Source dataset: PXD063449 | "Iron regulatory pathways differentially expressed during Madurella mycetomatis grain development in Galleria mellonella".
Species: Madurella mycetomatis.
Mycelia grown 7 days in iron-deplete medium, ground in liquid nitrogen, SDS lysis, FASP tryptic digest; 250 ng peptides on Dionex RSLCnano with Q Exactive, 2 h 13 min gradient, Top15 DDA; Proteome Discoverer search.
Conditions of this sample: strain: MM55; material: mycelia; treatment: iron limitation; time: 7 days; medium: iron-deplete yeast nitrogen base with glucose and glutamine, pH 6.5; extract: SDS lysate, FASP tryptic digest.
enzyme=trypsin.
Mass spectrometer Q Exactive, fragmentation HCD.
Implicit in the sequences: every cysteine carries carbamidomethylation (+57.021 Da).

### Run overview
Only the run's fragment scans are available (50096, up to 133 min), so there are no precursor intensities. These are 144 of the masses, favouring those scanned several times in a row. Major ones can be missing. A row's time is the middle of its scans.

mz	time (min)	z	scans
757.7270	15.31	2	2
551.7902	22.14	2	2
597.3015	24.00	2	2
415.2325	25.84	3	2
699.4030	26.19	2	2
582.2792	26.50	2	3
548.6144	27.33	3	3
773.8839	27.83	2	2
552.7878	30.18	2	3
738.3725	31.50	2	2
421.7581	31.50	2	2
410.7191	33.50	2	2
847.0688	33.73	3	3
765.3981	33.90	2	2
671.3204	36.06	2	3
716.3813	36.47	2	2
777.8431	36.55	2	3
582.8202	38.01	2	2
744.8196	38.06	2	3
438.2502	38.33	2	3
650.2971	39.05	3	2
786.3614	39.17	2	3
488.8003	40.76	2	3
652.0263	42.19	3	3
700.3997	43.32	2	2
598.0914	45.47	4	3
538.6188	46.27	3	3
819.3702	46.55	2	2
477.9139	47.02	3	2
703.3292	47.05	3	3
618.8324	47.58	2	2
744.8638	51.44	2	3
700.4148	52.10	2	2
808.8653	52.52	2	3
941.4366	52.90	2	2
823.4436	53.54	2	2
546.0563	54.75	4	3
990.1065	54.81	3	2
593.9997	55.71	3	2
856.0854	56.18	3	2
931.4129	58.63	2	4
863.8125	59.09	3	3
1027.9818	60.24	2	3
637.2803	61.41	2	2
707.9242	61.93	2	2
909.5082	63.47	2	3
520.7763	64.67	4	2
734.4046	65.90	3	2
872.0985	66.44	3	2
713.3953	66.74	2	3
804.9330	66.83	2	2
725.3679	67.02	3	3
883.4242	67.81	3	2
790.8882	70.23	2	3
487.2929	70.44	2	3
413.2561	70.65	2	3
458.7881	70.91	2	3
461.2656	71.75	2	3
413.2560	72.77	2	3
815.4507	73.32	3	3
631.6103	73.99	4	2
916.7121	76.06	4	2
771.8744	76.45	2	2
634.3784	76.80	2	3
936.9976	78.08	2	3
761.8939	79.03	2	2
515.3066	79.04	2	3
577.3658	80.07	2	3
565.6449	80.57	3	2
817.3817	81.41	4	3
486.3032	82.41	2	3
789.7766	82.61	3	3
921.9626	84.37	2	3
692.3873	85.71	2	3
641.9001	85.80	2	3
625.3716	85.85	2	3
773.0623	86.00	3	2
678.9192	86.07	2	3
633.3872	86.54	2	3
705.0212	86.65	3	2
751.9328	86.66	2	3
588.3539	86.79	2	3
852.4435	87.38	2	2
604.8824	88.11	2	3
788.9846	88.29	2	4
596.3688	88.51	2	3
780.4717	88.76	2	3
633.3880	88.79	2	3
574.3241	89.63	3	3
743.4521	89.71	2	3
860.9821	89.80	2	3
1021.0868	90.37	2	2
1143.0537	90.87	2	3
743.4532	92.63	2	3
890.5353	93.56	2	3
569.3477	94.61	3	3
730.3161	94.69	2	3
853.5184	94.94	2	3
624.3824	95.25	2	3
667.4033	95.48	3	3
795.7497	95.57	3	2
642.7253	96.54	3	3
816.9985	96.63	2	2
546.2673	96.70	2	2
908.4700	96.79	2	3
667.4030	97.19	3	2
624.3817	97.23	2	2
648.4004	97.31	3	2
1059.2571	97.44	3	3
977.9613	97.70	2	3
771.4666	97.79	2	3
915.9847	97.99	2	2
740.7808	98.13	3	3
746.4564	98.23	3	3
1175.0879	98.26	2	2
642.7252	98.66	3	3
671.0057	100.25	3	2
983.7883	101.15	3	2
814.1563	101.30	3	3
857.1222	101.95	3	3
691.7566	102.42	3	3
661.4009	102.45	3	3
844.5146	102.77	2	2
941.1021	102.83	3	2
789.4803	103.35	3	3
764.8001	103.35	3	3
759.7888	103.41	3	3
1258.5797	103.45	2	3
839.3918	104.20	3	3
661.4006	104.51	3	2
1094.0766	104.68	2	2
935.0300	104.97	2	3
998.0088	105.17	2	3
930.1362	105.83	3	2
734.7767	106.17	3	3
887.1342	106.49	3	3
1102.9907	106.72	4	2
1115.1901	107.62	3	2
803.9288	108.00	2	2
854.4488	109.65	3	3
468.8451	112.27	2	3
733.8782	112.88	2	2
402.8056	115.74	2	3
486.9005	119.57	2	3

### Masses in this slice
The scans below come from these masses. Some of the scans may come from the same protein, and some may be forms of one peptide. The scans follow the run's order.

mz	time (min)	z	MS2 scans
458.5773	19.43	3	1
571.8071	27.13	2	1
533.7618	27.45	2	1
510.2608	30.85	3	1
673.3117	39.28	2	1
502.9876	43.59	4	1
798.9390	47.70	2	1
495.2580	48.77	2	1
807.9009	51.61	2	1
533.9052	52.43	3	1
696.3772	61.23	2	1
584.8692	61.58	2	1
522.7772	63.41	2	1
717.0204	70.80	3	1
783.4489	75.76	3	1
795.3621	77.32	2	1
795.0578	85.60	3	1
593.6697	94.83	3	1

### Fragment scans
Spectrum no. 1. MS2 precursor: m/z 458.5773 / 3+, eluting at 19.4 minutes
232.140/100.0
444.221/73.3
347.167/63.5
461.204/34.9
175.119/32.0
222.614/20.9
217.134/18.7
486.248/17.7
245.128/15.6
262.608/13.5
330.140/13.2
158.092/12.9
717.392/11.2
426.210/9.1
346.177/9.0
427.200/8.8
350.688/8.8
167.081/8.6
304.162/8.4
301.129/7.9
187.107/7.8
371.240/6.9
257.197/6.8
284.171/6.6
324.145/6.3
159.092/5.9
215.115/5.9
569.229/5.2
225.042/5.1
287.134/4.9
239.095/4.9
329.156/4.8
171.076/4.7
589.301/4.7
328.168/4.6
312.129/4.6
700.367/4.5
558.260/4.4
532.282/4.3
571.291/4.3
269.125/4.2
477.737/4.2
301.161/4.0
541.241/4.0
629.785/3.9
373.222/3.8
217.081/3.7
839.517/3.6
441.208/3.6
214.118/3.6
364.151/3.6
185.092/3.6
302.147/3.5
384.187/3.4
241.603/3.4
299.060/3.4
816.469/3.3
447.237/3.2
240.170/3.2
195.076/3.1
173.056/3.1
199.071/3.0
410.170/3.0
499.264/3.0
Identified fragments: 175.119 [y1] | 232.140 [y2] | 347.167 [y3] | 444.221 [y4] | 222.614 [y4(2+)] | 558.260 [y5] | 257.197 [b2] | 717.392 [b6] | 816.469 [b7] | 158.092 [y1-NH3] | 215.115 [y2-NH3] | 329.156 [y3-H2O] | 330.140 [y3-NH3] | 426.210 [y4-H2O] | 541.241 [y5-NH3] | 240.170 [b2-NH3] | 700.367 [b6-NH3] | 350.688 [b6-NH3(2+)] | 173.056 [internal-N(+0.98)G] | 199.071 [internal-TD-H2O] | 214.118 [internal-VN] | 217.081 [internal-TD] | 217.134 [internal-PF-CO] | 245.128 [internal-PF] | 328.168 [internal-PFT-H2O] | 346.177 [internal-PFT] | 364.151 [internal-FTD] | 373.222 [internal-KPF] | 461.204 [internal-PFTD]
Likeliest peptide: KKPFTDVNPN(+0.98)GR - 0.99

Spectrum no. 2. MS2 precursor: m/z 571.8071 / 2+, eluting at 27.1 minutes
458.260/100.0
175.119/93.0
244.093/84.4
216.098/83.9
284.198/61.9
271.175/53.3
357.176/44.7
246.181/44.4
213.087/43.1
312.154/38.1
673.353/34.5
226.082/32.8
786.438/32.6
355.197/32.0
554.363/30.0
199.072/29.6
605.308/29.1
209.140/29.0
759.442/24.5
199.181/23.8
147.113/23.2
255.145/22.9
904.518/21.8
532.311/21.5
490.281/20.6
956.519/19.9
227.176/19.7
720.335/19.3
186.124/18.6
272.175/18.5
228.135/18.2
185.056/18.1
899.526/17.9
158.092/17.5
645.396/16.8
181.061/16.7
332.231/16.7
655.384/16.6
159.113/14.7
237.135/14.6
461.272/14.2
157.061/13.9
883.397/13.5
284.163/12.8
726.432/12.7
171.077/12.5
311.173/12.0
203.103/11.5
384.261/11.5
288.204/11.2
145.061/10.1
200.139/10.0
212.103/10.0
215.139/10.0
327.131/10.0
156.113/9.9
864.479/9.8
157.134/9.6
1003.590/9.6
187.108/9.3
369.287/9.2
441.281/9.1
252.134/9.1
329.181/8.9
Identified fragments: 147.113 [y1] | 246.181 [y2] | 458.260 [y4] | 673.353 [y6] | 786.438 [y7] | 899.526 [y8] | 244.093 [b2] | 357.176 [b3] | 226.082 [b2-H2O] | 216.098 [a2] | 329.181 [a3] | 312.154 [internal-PDV] | 327.131 [internal-NPD]
Likeliest peptide: NELITNPDVK - 0.85

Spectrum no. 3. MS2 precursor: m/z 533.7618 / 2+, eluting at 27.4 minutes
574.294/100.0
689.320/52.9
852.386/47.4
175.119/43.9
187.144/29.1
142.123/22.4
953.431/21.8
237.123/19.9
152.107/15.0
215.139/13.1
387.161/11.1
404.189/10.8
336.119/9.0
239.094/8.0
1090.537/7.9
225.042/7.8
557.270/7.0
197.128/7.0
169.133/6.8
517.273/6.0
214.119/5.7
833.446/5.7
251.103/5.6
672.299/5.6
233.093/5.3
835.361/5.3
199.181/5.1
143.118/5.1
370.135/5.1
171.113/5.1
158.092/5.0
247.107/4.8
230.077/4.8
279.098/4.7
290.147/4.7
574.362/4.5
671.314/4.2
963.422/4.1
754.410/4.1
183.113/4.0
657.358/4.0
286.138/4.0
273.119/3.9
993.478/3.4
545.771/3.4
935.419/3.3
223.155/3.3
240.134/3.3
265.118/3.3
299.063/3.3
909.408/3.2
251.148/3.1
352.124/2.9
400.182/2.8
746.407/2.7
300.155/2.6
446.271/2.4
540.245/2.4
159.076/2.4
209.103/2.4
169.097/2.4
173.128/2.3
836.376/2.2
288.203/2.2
Identified fragments: 175.119 [y1] | 290.147 [y2] | 404.189 [y3] | 517.273 [y4] | 574.294 [y5] | 689.320 [y6] | 852.386 [y7] | 953.431 [y8] | 215.139 [b2] | 158.092 [y1-NH3] | 273.119 [y2-NH3] | 387.161 [y3-NH3] | 557.270 [y5-NH3] | 671.314 [y6-H2O] | 672.299 [y6-NH3] | 835.361 [y7-NH3] | 935.419 [y8-H2O] | 197.128 [b2-H2O] | 187.144 [a2] | 143.118 [internal-GL-CO] | 171.113 [internal-GL] | 230.077 [internal-ND] | 237.123 [internal-TY-CO] | 247.107 [internal-TY-H2O] | 251.103 [internal-YD-CO] | 265.118 [internal-TY] | 279.098 [internal-YD] | 286.138 [internal-DGL] | 336.119 [internal-YDG] | 400.182 [internal-DGLN]
Likeliest peptide: LTYDGLNDR - 0.99

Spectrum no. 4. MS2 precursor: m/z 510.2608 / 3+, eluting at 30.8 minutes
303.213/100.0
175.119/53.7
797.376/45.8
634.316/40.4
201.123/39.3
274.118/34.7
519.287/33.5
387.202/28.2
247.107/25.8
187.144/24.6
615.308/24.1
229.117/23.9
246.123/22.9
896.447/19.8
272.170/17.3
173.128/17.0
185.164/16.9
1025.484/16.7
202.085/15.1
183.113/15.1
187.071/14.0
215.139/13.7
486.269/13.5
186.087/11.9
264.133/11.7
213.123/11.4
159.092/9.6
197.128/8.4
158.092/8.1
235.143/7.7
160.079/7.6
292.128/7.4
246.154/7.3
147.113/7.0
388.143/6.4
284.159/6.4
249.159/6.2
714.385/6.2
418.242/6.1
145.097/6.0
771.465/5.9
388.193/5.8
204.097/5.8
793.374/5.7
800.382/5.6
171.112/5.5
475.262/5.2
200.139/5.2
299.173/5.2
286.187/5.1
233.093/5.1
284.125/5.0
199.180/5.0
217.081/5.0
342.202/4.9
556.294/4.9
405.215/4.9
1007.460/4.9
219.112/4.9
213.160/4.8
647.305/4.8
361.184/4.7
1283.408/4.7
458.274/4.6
Identified fragments: 175.119 [y1] | 303.213 [y2] | 418.242 [y3] | 519.287 [y4] | 634.316 [y5] | 797.376 [y6] | 896.447 [y7] | 1025.484 [y8] | 292.128 [b2] | 405.215 [b3] | 158.092 [y1-NH3] | 286.187 [y2-NH3] | 274.118 [b2-H2O] | 387.202 [b3-H2O] | 486.269 [b4-H2O] | 615.308 [b5-H2O] | 714.385 [b6-H2O] | 264.133 [a2] | 185.164 [internal-IV-CO] | 201.123 [internal-VE-CO] | 213.160 [internal-IV] | 217.081 [internal-DT] | 229.117 [internal-VE] | 342.202 [internal-IVE]
Likeliest peptide: QYIVEVYDTDKR - 0.99

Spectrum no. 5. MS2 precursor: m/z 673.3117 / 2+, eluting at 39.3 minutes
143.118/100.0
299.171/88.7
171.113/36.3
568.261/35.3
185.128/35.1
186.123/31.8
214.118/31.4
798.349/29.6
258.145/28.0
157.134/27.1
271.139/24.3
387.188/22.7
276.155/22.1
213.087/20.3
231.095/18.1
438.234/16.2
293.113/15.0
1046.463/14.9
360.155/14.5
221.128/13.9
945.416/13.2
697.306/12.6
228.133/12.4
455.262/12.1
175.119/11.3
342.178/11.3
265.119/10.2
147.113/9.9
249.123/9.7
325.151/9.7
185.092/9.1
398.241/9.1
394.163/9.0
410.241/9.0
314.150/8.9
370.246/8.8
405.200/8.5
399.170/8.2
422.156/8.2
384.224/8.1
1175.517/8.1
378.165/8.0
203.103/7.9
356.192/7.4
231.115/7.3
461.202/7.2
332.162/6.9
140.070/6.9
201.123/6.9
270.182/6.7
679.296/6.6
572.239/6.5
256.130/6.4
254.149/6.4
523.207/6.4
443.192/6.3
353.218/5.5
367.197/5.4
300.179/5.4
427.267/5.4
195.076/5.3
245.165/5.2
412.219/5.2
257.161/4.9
Identified fragments: 147.113 [y1] | 276.155 [y2] | 405.200 [y3] | 568.261 [y4] | 697.306 [y5] | 798.349 [y6] | 945.416 [y7] | 1046.463 [y8] | 1175.517 [y9] | 171.113 [b2] | 258.145 [y2-H2O] | 387.188 [y3-H2O] | 679.296 [y5-H2O] | 143.118 [a2] | 360.155 [internal-ETF-H2O] | 378.165 [internal-ETF] | 394.163 [internal-TEY] | 422.156 [internal-EYE] | 523.207 [internal-TEYE]
Likeliest peptide: GIETFTEYEEK - 0.99

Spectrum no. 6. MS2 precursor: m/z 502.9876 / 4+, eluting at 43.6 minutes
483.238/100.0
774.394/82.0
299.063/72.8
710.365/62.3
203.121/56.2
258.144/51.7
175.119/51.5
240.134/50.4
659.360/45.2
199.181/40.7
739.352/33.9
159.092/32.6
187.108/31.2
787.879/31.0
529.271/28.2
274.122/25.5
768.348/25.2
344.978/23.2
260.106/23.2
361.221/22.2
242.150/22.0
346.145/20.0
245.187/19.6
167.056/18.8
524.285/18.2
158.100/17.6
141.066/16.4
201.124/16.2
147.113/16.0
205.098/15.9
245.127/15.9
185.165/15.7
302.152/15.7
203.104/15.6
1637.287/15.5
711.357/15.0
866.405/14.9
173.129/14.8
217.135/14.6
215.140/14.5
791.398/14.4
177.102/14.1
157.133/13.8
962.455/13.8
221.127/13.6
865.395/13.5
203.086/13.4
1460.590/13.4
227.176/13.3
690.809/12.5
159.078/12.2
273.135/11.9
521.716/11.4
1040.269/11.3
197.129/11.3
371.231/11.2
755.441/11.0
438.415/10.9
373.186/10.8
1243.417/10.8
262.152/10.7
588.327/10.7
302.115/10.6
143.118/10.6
Identified fragments: 175.119 [y1] | 262.152 [y2] | 361.221 [y3] | 524.285 [y4] | 710.365 [y5] | 962.455 [y7] | 739.352 [y11(2+)] | 787.879 [y12(2+)] | 205.098 [b2] | 245.127 [y2-NH3] | 865.395 [b14-H2O(2+)] | 177.102 [a2] | 768.348 [internal-PFDRHD] | 159.092 [imm W]
Likeliest peptide: FGTEPPFDRHDWYVSR - 0.99

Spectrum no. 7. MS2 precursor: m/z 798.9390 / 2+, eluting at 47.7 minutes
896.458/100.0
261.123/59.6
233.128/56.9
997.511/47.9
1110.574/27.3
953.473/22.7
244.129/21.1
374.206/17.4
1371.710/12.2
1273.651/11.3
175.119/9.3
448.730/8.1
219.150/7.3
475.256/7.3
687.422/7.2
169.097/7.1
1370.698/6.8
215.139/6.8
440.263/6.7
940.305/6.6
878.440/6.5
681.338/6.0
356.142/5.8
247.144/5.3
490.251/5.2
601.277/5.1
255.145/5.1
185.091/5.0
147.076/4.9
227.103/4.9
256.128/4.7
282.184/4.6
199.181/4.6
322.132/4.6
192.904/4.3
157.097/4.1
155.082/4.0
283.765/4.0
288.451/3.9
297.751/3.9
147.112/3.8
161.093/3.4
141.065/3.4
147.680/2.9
Identified fragments: 175.119 [y1] | 440.263 [y4] | 896.458 [y9] | 448.730 [y9(2+)] | 997.511 [y10] | 1110.574 [y11] | 1273.651 [y12] | 1370.698 [y13] | 255.145 [y2-NH3] | 878.440 [y9-H2O] | 490.251 [y10-H2O(2+)] | 199.181 [a2] | 157.097 [internal-PS-CO] | 169.097 [internal-PA] | 185.091 [internal-PS] | 215.139 [internal-IT] | 233.128 [internal-PY-CO] | 256.128 [internal-PSA] | 261.123 [internal-PY] | 374.206 [internal-LPY] | 475.256 [internal-PYIT]
Likeliest peptide: LLPYITPSASNPAPR - 0.99

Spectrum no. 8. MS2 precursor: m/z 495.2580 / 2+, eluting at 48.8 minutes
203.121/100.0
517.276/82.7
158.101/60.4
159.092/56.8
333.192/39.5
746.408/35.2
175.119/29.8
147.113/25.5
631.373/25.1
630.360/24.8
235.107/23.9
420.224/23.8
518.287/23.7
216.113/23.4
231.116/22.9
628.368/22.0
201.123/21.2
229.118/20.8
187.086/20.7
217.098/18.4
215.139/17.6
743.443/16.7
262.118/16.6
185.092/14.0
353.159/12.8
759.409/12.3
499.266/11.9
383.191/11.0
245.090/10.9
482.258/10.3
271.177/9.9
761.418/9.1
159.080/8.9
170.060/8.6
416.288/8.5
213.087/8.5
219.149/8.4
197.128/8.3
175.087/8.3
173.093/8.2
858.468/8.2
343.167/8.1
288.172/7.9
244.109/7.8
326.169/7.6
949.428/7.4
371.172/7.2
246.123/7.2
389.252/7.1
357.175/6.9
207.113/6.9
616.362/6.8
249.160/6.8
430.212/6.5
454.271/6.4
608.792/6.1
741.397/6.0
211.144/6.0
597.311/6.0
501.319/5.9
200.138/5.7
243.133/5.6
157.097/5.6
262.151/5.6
Identified fragments: 147.113 [y1] | 333.192 [y2] | 420.224 [y3] | 517.276 [y4] | 630.360 [y5] | 759.409 [y6] | 858.468 [y7] | 231.116 [b2] | 499.266 [y4-H2O] | 741.397 [y6-H2O] | 203.121 [a2] | 353.159 [internal-PSW-H2O] | 371.172 [internal-PSW] | 159.092 [imm W]
Likeliest peptide: MVELPSWK - 0.98

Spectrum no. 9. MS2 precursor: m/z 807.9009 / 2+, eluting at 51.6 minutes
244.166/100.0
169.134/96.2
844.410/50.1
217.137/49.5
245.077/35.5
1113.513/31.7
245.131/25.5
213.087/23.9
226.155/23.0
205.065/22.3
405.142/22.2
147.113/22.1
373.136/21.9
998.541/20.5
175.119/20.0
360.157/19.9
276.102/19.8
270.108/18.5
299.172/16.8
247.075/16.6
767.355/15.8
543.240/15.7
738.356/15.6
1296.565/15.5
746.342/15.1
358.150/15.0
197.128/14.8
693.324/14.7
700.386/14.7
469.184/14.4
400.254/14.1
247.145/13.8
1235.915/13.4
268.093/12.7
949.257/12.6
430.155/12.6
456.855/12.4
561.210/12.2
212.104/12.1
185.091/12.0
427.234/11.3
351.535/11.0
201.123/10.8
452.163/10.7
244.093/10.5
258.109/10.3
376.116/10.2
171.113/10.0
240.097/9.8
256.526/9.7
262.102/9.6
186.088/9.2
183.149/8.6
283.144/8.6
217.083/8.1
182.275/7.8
Identified fragments: 147.113 [y1] | 244.166 [y2] | 400.254 [y4] | 998.541 [y9] | 245.131 [b2] | 360.157 [b3] | 226.155 [y2-H2O] | 217.137 [a2] | 299.172 [internal-QGL] | 358.150 [internal-WNG] | 373.136 [internal-DEQ] | 376.116 [internal-MDE] | 430.155 [internal-DEQG]
Likeliest peptide: LMDEQGLQWNGVPK - 0.99

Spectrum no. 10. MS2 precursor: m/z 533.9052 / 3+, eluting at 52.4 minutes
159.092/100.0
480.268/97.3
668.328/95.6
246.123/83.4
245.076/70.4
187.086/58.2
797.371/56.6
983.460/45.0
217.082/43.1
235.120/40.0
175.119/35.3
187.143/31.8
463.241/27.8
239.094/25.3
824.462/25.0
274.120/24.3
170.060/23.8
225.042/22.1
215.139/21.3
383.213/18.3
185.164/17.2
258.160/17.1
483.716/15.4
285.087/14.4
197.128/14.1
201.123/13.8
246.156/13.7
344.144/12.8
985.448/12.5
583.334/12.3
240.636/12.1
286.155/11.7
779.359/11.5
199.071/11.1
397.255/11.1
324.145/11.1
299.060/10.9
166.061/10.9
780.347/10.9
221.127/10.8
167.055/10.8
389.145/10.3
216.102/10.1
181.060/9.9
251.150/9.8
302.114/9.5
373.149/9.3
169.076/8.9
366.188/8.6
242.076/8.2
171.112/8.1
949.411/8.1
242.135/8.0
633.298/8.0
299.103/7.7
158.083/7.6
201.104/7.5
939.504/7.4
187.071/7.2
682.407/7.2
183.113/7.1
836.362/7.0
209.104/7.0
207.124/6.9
Identified fragments: 175.119 [y1] | 246.156 [y2] | 383.213 [y3] | 480.268 [y4] | 240.636 [y4(2+)] | 668.328 [y6] | 797.371 [y7] | 983.460 [y8] | 274.120 [b2] | 389.145 [b3] | 366.188 [y3-NH3] | 463.241 [y4-NH3] | 779.359 [y7-H2O] | 780.347 [y7-NH3] | 483.716 [y8-NH3(2+)] | 246.123 [a2] | 187.071 [internal-EG] | 207.124 [internal-PH-CO] | 209.104 [internal-HA] | 217.082 [internal-DE-CO] | 235.120 [internal-PH] | 245.076 [internal-DE] | 258.160 [internal-VW-CO] | 286.155 [internal-VW] | 302.114 [internal-WD] | 344.144 [internal-DEV] | 373.149 [internal-WEG] | 159.092 [imm W]
Likeliest peptide: SWDEVWEGMPHAR - 0.99

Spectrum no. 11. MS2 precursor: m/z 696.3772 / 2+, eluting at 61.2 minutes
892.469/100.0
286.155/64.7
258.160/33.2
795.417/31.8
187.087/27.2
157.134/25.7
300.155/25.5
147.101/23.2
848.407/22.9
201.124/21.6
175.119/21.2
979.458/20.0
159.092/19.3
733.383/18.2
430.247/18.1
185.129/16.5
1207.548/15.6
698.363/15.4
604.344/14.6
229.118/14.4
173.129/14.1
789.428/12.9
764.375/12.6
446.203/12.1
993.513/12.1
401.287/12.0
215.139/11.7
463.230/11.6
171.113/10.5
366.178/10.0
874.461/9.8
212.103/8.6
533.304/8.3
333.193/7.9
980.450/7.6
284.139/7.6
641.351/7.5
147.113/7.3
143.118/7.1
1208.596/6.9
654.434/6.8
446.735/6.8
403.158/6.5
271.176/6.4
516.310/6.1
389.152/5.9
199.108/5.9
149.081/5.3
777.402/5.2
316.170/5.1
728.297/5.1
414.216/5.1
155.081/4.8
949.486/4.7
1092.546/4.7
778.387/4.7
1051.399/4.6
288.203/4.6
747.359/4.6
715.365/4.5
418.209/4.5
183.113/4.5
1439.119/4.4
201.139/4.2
Identified fragments: 147.113 [y1] | 333.193 [y2] | 430.247 [y3] | 641.351 [y5] | 698.363 [y6] | 795.417 [y7] | 892.469 [y8] | 446.735 [y8(2+)] | 993.513 [y9] | 286.155 [b2] | 316.170 [y2-NH3] | 778.387 [y7-NH3] | 258.160 [a2] | 366.178 [internal-PGPN] | 463.230 [internal-PPGPN] | 159.092 [imm W]
Likeliest peptide: VWLTPPGPNPWK - 0.99

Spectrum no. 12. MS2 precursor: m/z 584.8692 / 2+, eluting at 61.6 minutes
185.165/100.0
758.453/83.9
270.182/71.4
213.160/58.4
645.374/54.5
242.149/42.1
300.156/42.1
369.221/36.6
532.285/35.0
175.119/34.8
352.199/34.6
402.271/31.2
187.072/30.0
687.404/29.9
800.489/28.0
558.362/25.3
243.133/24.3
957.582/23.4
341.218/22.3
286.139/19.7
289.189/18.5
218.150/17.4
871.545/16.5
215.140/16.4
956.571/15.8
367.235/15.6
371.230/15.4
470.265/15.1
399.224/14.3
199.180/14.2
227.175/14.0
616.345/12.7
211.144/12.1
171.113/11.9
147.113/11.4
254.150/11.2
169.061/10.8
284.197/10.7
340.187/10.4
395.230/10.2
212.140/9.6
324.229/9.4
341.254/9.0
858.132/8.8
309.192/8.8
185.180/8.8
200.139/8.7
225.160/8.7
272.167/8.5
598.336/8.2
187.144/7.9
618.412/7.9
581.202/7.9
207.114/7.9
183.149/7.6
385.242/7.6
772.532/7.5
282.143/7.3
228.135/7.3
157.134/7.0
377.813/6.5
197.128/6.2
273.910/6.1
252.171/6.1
Identified fragments: 147.113 [y1] | 218.150 [y2] | 289.189 [y3] | 402.271 [y4] | 558.362 [y6] | 687.404 [y7] | 800.489 [y8] | 956.571 [y10] | 213.160 [b2] | 270.182 [b3] | 200.139 [y2-H2O] | 385.242 [y4-NH3] | 252.171 [b3-H2O] | 185.165 [a2] | 282.143 [internal-IEG-H2O] | 284.197 [internal-VLA] | 286.139 [internal-EGV] | 300.156 [internal-IEG] | 341.218 [internal-GVLA] | 399.224 [internal-GVIE]
Likeliest peptide: VLGVIEGVLAAK - 0.99

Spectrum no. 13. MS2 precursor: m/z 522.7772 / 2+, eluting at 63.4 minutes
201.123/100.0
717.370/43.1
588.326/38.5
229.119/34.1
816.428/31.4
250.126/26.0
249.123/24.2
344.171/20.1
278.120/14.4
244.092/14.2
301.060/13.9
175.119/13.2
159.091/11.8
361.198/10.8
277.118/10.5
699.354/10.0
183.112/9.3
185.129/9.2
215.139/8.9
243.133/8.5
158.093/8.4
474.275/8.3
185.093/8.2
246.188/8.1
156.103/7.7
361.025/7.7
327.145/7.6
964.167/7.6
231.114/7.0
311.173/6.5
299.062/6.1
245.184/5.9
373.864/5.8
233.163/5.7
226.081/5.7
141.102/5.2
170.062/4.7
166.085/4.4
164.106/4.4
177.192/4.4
Identified fragments: 175.119 [y1] | 361.198 [y2] | 474.275 [y3] | 588.326 [y4] | 717.370 [y5] | 816.428 [y6] | 229.119 [b2] | 158.093 [y1-NH3] | 344.171 [y2-NH3] | 699.354 [y5-H2O] | 201.123 [a2] | 226.081 [internal-EN-H2O] | 244.092 [internal-EN] | 159.091 [imm W]
Likeliest peptide: DLVENLWR - 0.99

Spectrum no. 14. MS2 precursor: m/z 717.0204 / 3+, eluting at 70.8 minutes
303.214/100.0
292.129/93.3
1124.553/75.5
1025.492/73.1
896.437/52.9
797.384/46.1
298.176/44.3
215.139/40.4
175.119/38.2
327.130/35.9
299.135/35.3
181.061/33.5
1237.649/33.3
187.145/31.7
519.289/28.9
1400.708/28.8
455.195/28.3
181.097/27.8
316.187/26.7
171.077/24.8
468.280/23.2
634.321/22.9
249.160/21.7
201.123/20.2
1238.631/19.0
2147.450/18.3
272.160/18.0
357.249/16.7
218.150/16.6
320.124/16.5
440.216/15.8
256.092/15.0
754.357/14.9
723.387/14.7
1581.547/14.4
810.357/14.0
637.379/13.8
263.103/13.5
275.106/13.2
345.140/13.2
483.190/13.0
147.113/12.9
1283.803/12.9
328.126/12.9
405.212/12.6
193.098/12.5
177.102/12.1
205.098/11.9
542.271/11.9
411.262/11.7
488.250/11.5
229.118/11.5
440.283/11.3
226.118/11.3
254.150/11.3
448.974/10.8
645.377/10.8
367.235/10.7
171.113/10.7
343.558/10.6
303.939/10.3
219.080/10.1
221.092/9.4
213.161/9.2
Against scan 4, the neutral mass is about 620.28 Da heavier. The peaks in common include scan 4's y1, y2, y4, y5, y6 and y7. Moved by the same mass: that scan's b3 to 1025.492 (b9 here).
Identified fragments: 175.119 [y1] | 303.214 [y2] | 519.289 [y4] | 634.321 [y5] | 797.384 [y6] | 896.437 [y7] | 1237.649 [y10] | 1400.708 [y11] | 345.140 [b4] | 1025.492 [b9] | 1124.553 [b10] | 256.092 [b3-H2O] | 327.130 [b4-H2O] | 440.216 [b5-H2O] | 405.212 [internal-IYQ] | 455.195 [internal-YQY]
Likeliest peptide: ESGAIYQYIVEVYDTDKR - 0.99

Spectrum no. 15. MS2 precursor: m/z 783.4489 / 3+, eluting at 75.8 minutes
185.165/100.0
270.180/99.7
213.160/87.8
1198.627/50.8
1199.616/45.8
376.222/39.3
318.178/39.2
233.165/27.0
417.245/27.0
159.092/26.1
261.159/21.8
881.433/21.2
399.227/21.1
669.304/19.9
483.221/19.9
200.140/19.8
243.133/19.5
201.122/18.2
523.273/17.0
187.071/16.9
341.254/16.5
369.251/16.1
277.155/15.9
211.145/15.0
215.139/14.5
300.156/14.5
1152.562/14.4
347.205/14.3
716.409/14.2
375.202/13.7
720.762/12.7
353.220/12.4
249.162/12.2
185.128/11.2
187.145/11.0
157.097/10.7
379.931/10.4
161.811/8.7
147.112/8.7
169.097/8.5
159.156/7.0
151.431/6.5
Relative to scan 12, the neutral mass is about 1179.60 Da heavier. The peaks in common include that scan's b2, b3 and y1.
Identified fragments: 147.112 [y1] | 261.159 [y2] | 318.178 [y3] | 417.245 [y4] | 716.409 [y6] | 1198.627 [y11] | 213.160 [b2] | 270.180 [b3] | 369.251 [b4] | 185.165 [a2] | 341.254 [a4] | 157.097 [internal-GV] | 169.097 [internal-PA] | 185.128 [internal-LA] | 187.071 [internal-EG] | 200.140 [internal-AK] | 215.139 [internal-IE-CO] | 243.133 [internal-IE] | 300.156 [internal-IEG] | 399.227 [internal-GVIE] | 483.221 [internal-PADAQ] | 669.304 [internal-PADAQW] | 159.092 [imm W]
Likeliest peptide: VLGVIEGVLAAKPADAQWLVGNK - 0.90

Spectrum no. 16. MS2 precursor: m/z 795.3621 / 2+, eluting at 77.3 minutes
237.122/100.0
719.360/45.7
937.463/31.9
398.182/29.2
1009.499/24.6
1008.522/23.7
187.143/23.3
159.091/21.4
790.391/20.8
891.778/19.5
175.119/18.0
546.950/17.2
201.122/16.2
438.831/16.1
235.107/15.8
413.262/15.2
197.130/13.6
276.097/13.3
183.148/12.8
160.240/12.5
Identified fragments: 175.119 [y1] | 719.360 [y5] | 790.391 [y6] | 937.463 [y7] | 237.122 [a2] | 235.107 [internal-YA] | 398.182 [internal-PWN] | 159.091 [imm W]
Likeliest peptide: TYADMAFAPWNFR - 0.90

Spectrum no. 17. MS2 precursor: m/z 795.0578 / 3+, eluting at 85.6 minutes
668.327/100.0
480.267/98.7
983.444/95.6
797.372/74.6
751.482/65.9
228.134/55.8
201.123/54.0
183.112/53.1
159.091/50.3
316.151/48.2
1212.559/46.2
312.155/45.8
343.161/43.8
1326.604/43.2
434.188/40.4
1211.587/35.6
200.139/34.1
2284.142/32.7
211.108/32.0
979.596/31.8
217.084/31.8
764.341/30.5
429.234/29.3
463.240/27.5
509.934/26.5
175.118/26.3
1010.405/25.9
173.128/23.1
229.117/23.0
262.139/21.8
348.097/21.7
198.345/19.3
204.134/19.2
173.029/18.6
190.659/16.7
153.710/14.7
Identified fragments: 175.118 [y1] | 480.267 [y4] | 668.327 [y6] | 797.372 [y7] | 983.444 [y8] | 1326.604 [y11] | 201.123 [b2] | 429.234 [b4] | 463.240 [y4-NH3] | 183.112 [b2-H2O] | 312.155 [b3-H2O] | 173.128 [a2] | 211.108 [internal-EV-H2O] | 229.117 [internal-EV] | 316.151 [internal-SEV] | 159.091 [imm W]
Likeliest peptide: LSEVLLQSWDEVWEGMPHAR selected as M+1 - 0.90

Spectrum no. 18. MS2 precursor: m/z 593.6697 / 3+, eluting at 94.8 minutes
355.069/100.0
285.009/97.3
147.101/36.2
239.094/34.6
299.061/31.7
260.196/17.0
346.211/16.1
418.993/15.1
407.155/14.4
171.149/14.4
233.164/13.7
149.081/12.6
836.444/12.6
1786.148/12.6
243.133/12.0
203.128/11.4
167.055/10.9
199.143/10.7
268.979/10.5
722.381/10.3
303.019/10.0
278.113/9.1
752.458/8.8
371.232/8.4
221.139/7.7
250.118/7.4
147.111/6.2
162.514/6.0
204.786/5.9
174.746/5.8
Identified fragments: 147.111 [y1] | 260.196 [y2] | 836.444 [y7] | 199.143 [b2] | 346.211 [b3] | 371.232 [y3-H2O] | 171.149 [a2]
Likeliest peptide: VVFLLEELGLNYEIK - 0.90

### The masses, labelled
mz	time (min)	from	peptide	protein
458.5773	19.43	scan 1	KKPFTDVNPN(+0.98)GR	glutathione transferase (A0A175W609)
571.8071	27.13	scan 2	NELITNPDVK	protein-L-isoaspartate(D-aspartate) O-methyltransferase (A0A175WDS3)
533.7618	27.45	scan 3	LTYDGLNDR	glutathione transferase (A0A175W609)
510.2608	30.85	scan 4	QYIVEVYDTDKR	glutathione transferase (A0A175W609)
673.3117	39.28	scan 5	GIETFTEYEEK	glutathione transferase (A0A175W609)
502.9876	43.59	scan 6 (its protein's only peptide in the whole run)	FGTEPPFDRHDWYVSR	Holocytochrome c-type synthase (A0A175WC58) (rests on one peptide)
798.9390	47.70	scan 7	LLPYITPSASNPAPR	protein-L-isoaspartate(D-aspartate) O-methyltransferase (A0A175WDS3)
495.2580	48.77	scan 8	MVELPSWK	glutathione transferase (A0A175W609)
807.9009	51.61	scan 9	LMDEQGLQWNGVPK	glutathione transferase (A0A175W609)
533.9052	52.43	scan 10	SWDEVWEGMPHAR	glutathione transferase (A0A175W609)
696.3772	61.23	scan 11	VWLTPPGPNPWK	glutathione transferase (A0A175W609)
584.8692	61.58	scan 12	VLGVIEGVLAAK	glutathione transferase (A0A175W609)
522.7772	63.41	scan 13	DLVENLWR	protein-L-isoaspartate(D-aspartate) O-methyltransferase (A0A175WDS3)
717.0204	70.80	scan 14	ESGAIYQYIVEVYDTDKR	glutathione transferase (A0A175W609)
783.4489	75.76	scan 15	VLGVIEGVLAAKPADAQWLVGNK	glutathione transferase (A0A175W609)
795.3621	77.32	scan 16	TYADMAFAPWNFR	glutathione transferase (A0A175W609)
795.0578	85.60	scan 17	LSEVLLQSWDEVWEGMPHAR selected as M+1	glutathione transferase (A0A175W609)
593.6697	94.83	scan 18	VVFLLEELGLNYEIK	glutathione transferase (A0A175W609)

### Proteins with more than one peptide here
- Scans 1, 3, 4, 5, 8, 9, 10, 11, 12, 14, 15, 16, 17 and 18: 14 peptides of glutathione transferase (MMYC01_203051, A0A175W609). These scans cover residues 13-39, 48-59, 74-100, 146-168, 170-202, 208-215 and 224-248 of its 259 residues.
- Scans 2, 7 and 13: 3 peptides of protein-L-isoaspartate(D-aspartate) O-methyltransferase (MMYC01_201946, A0A175WDS3). These scans cover residues 12-29 and 72-86 of its 236 residues.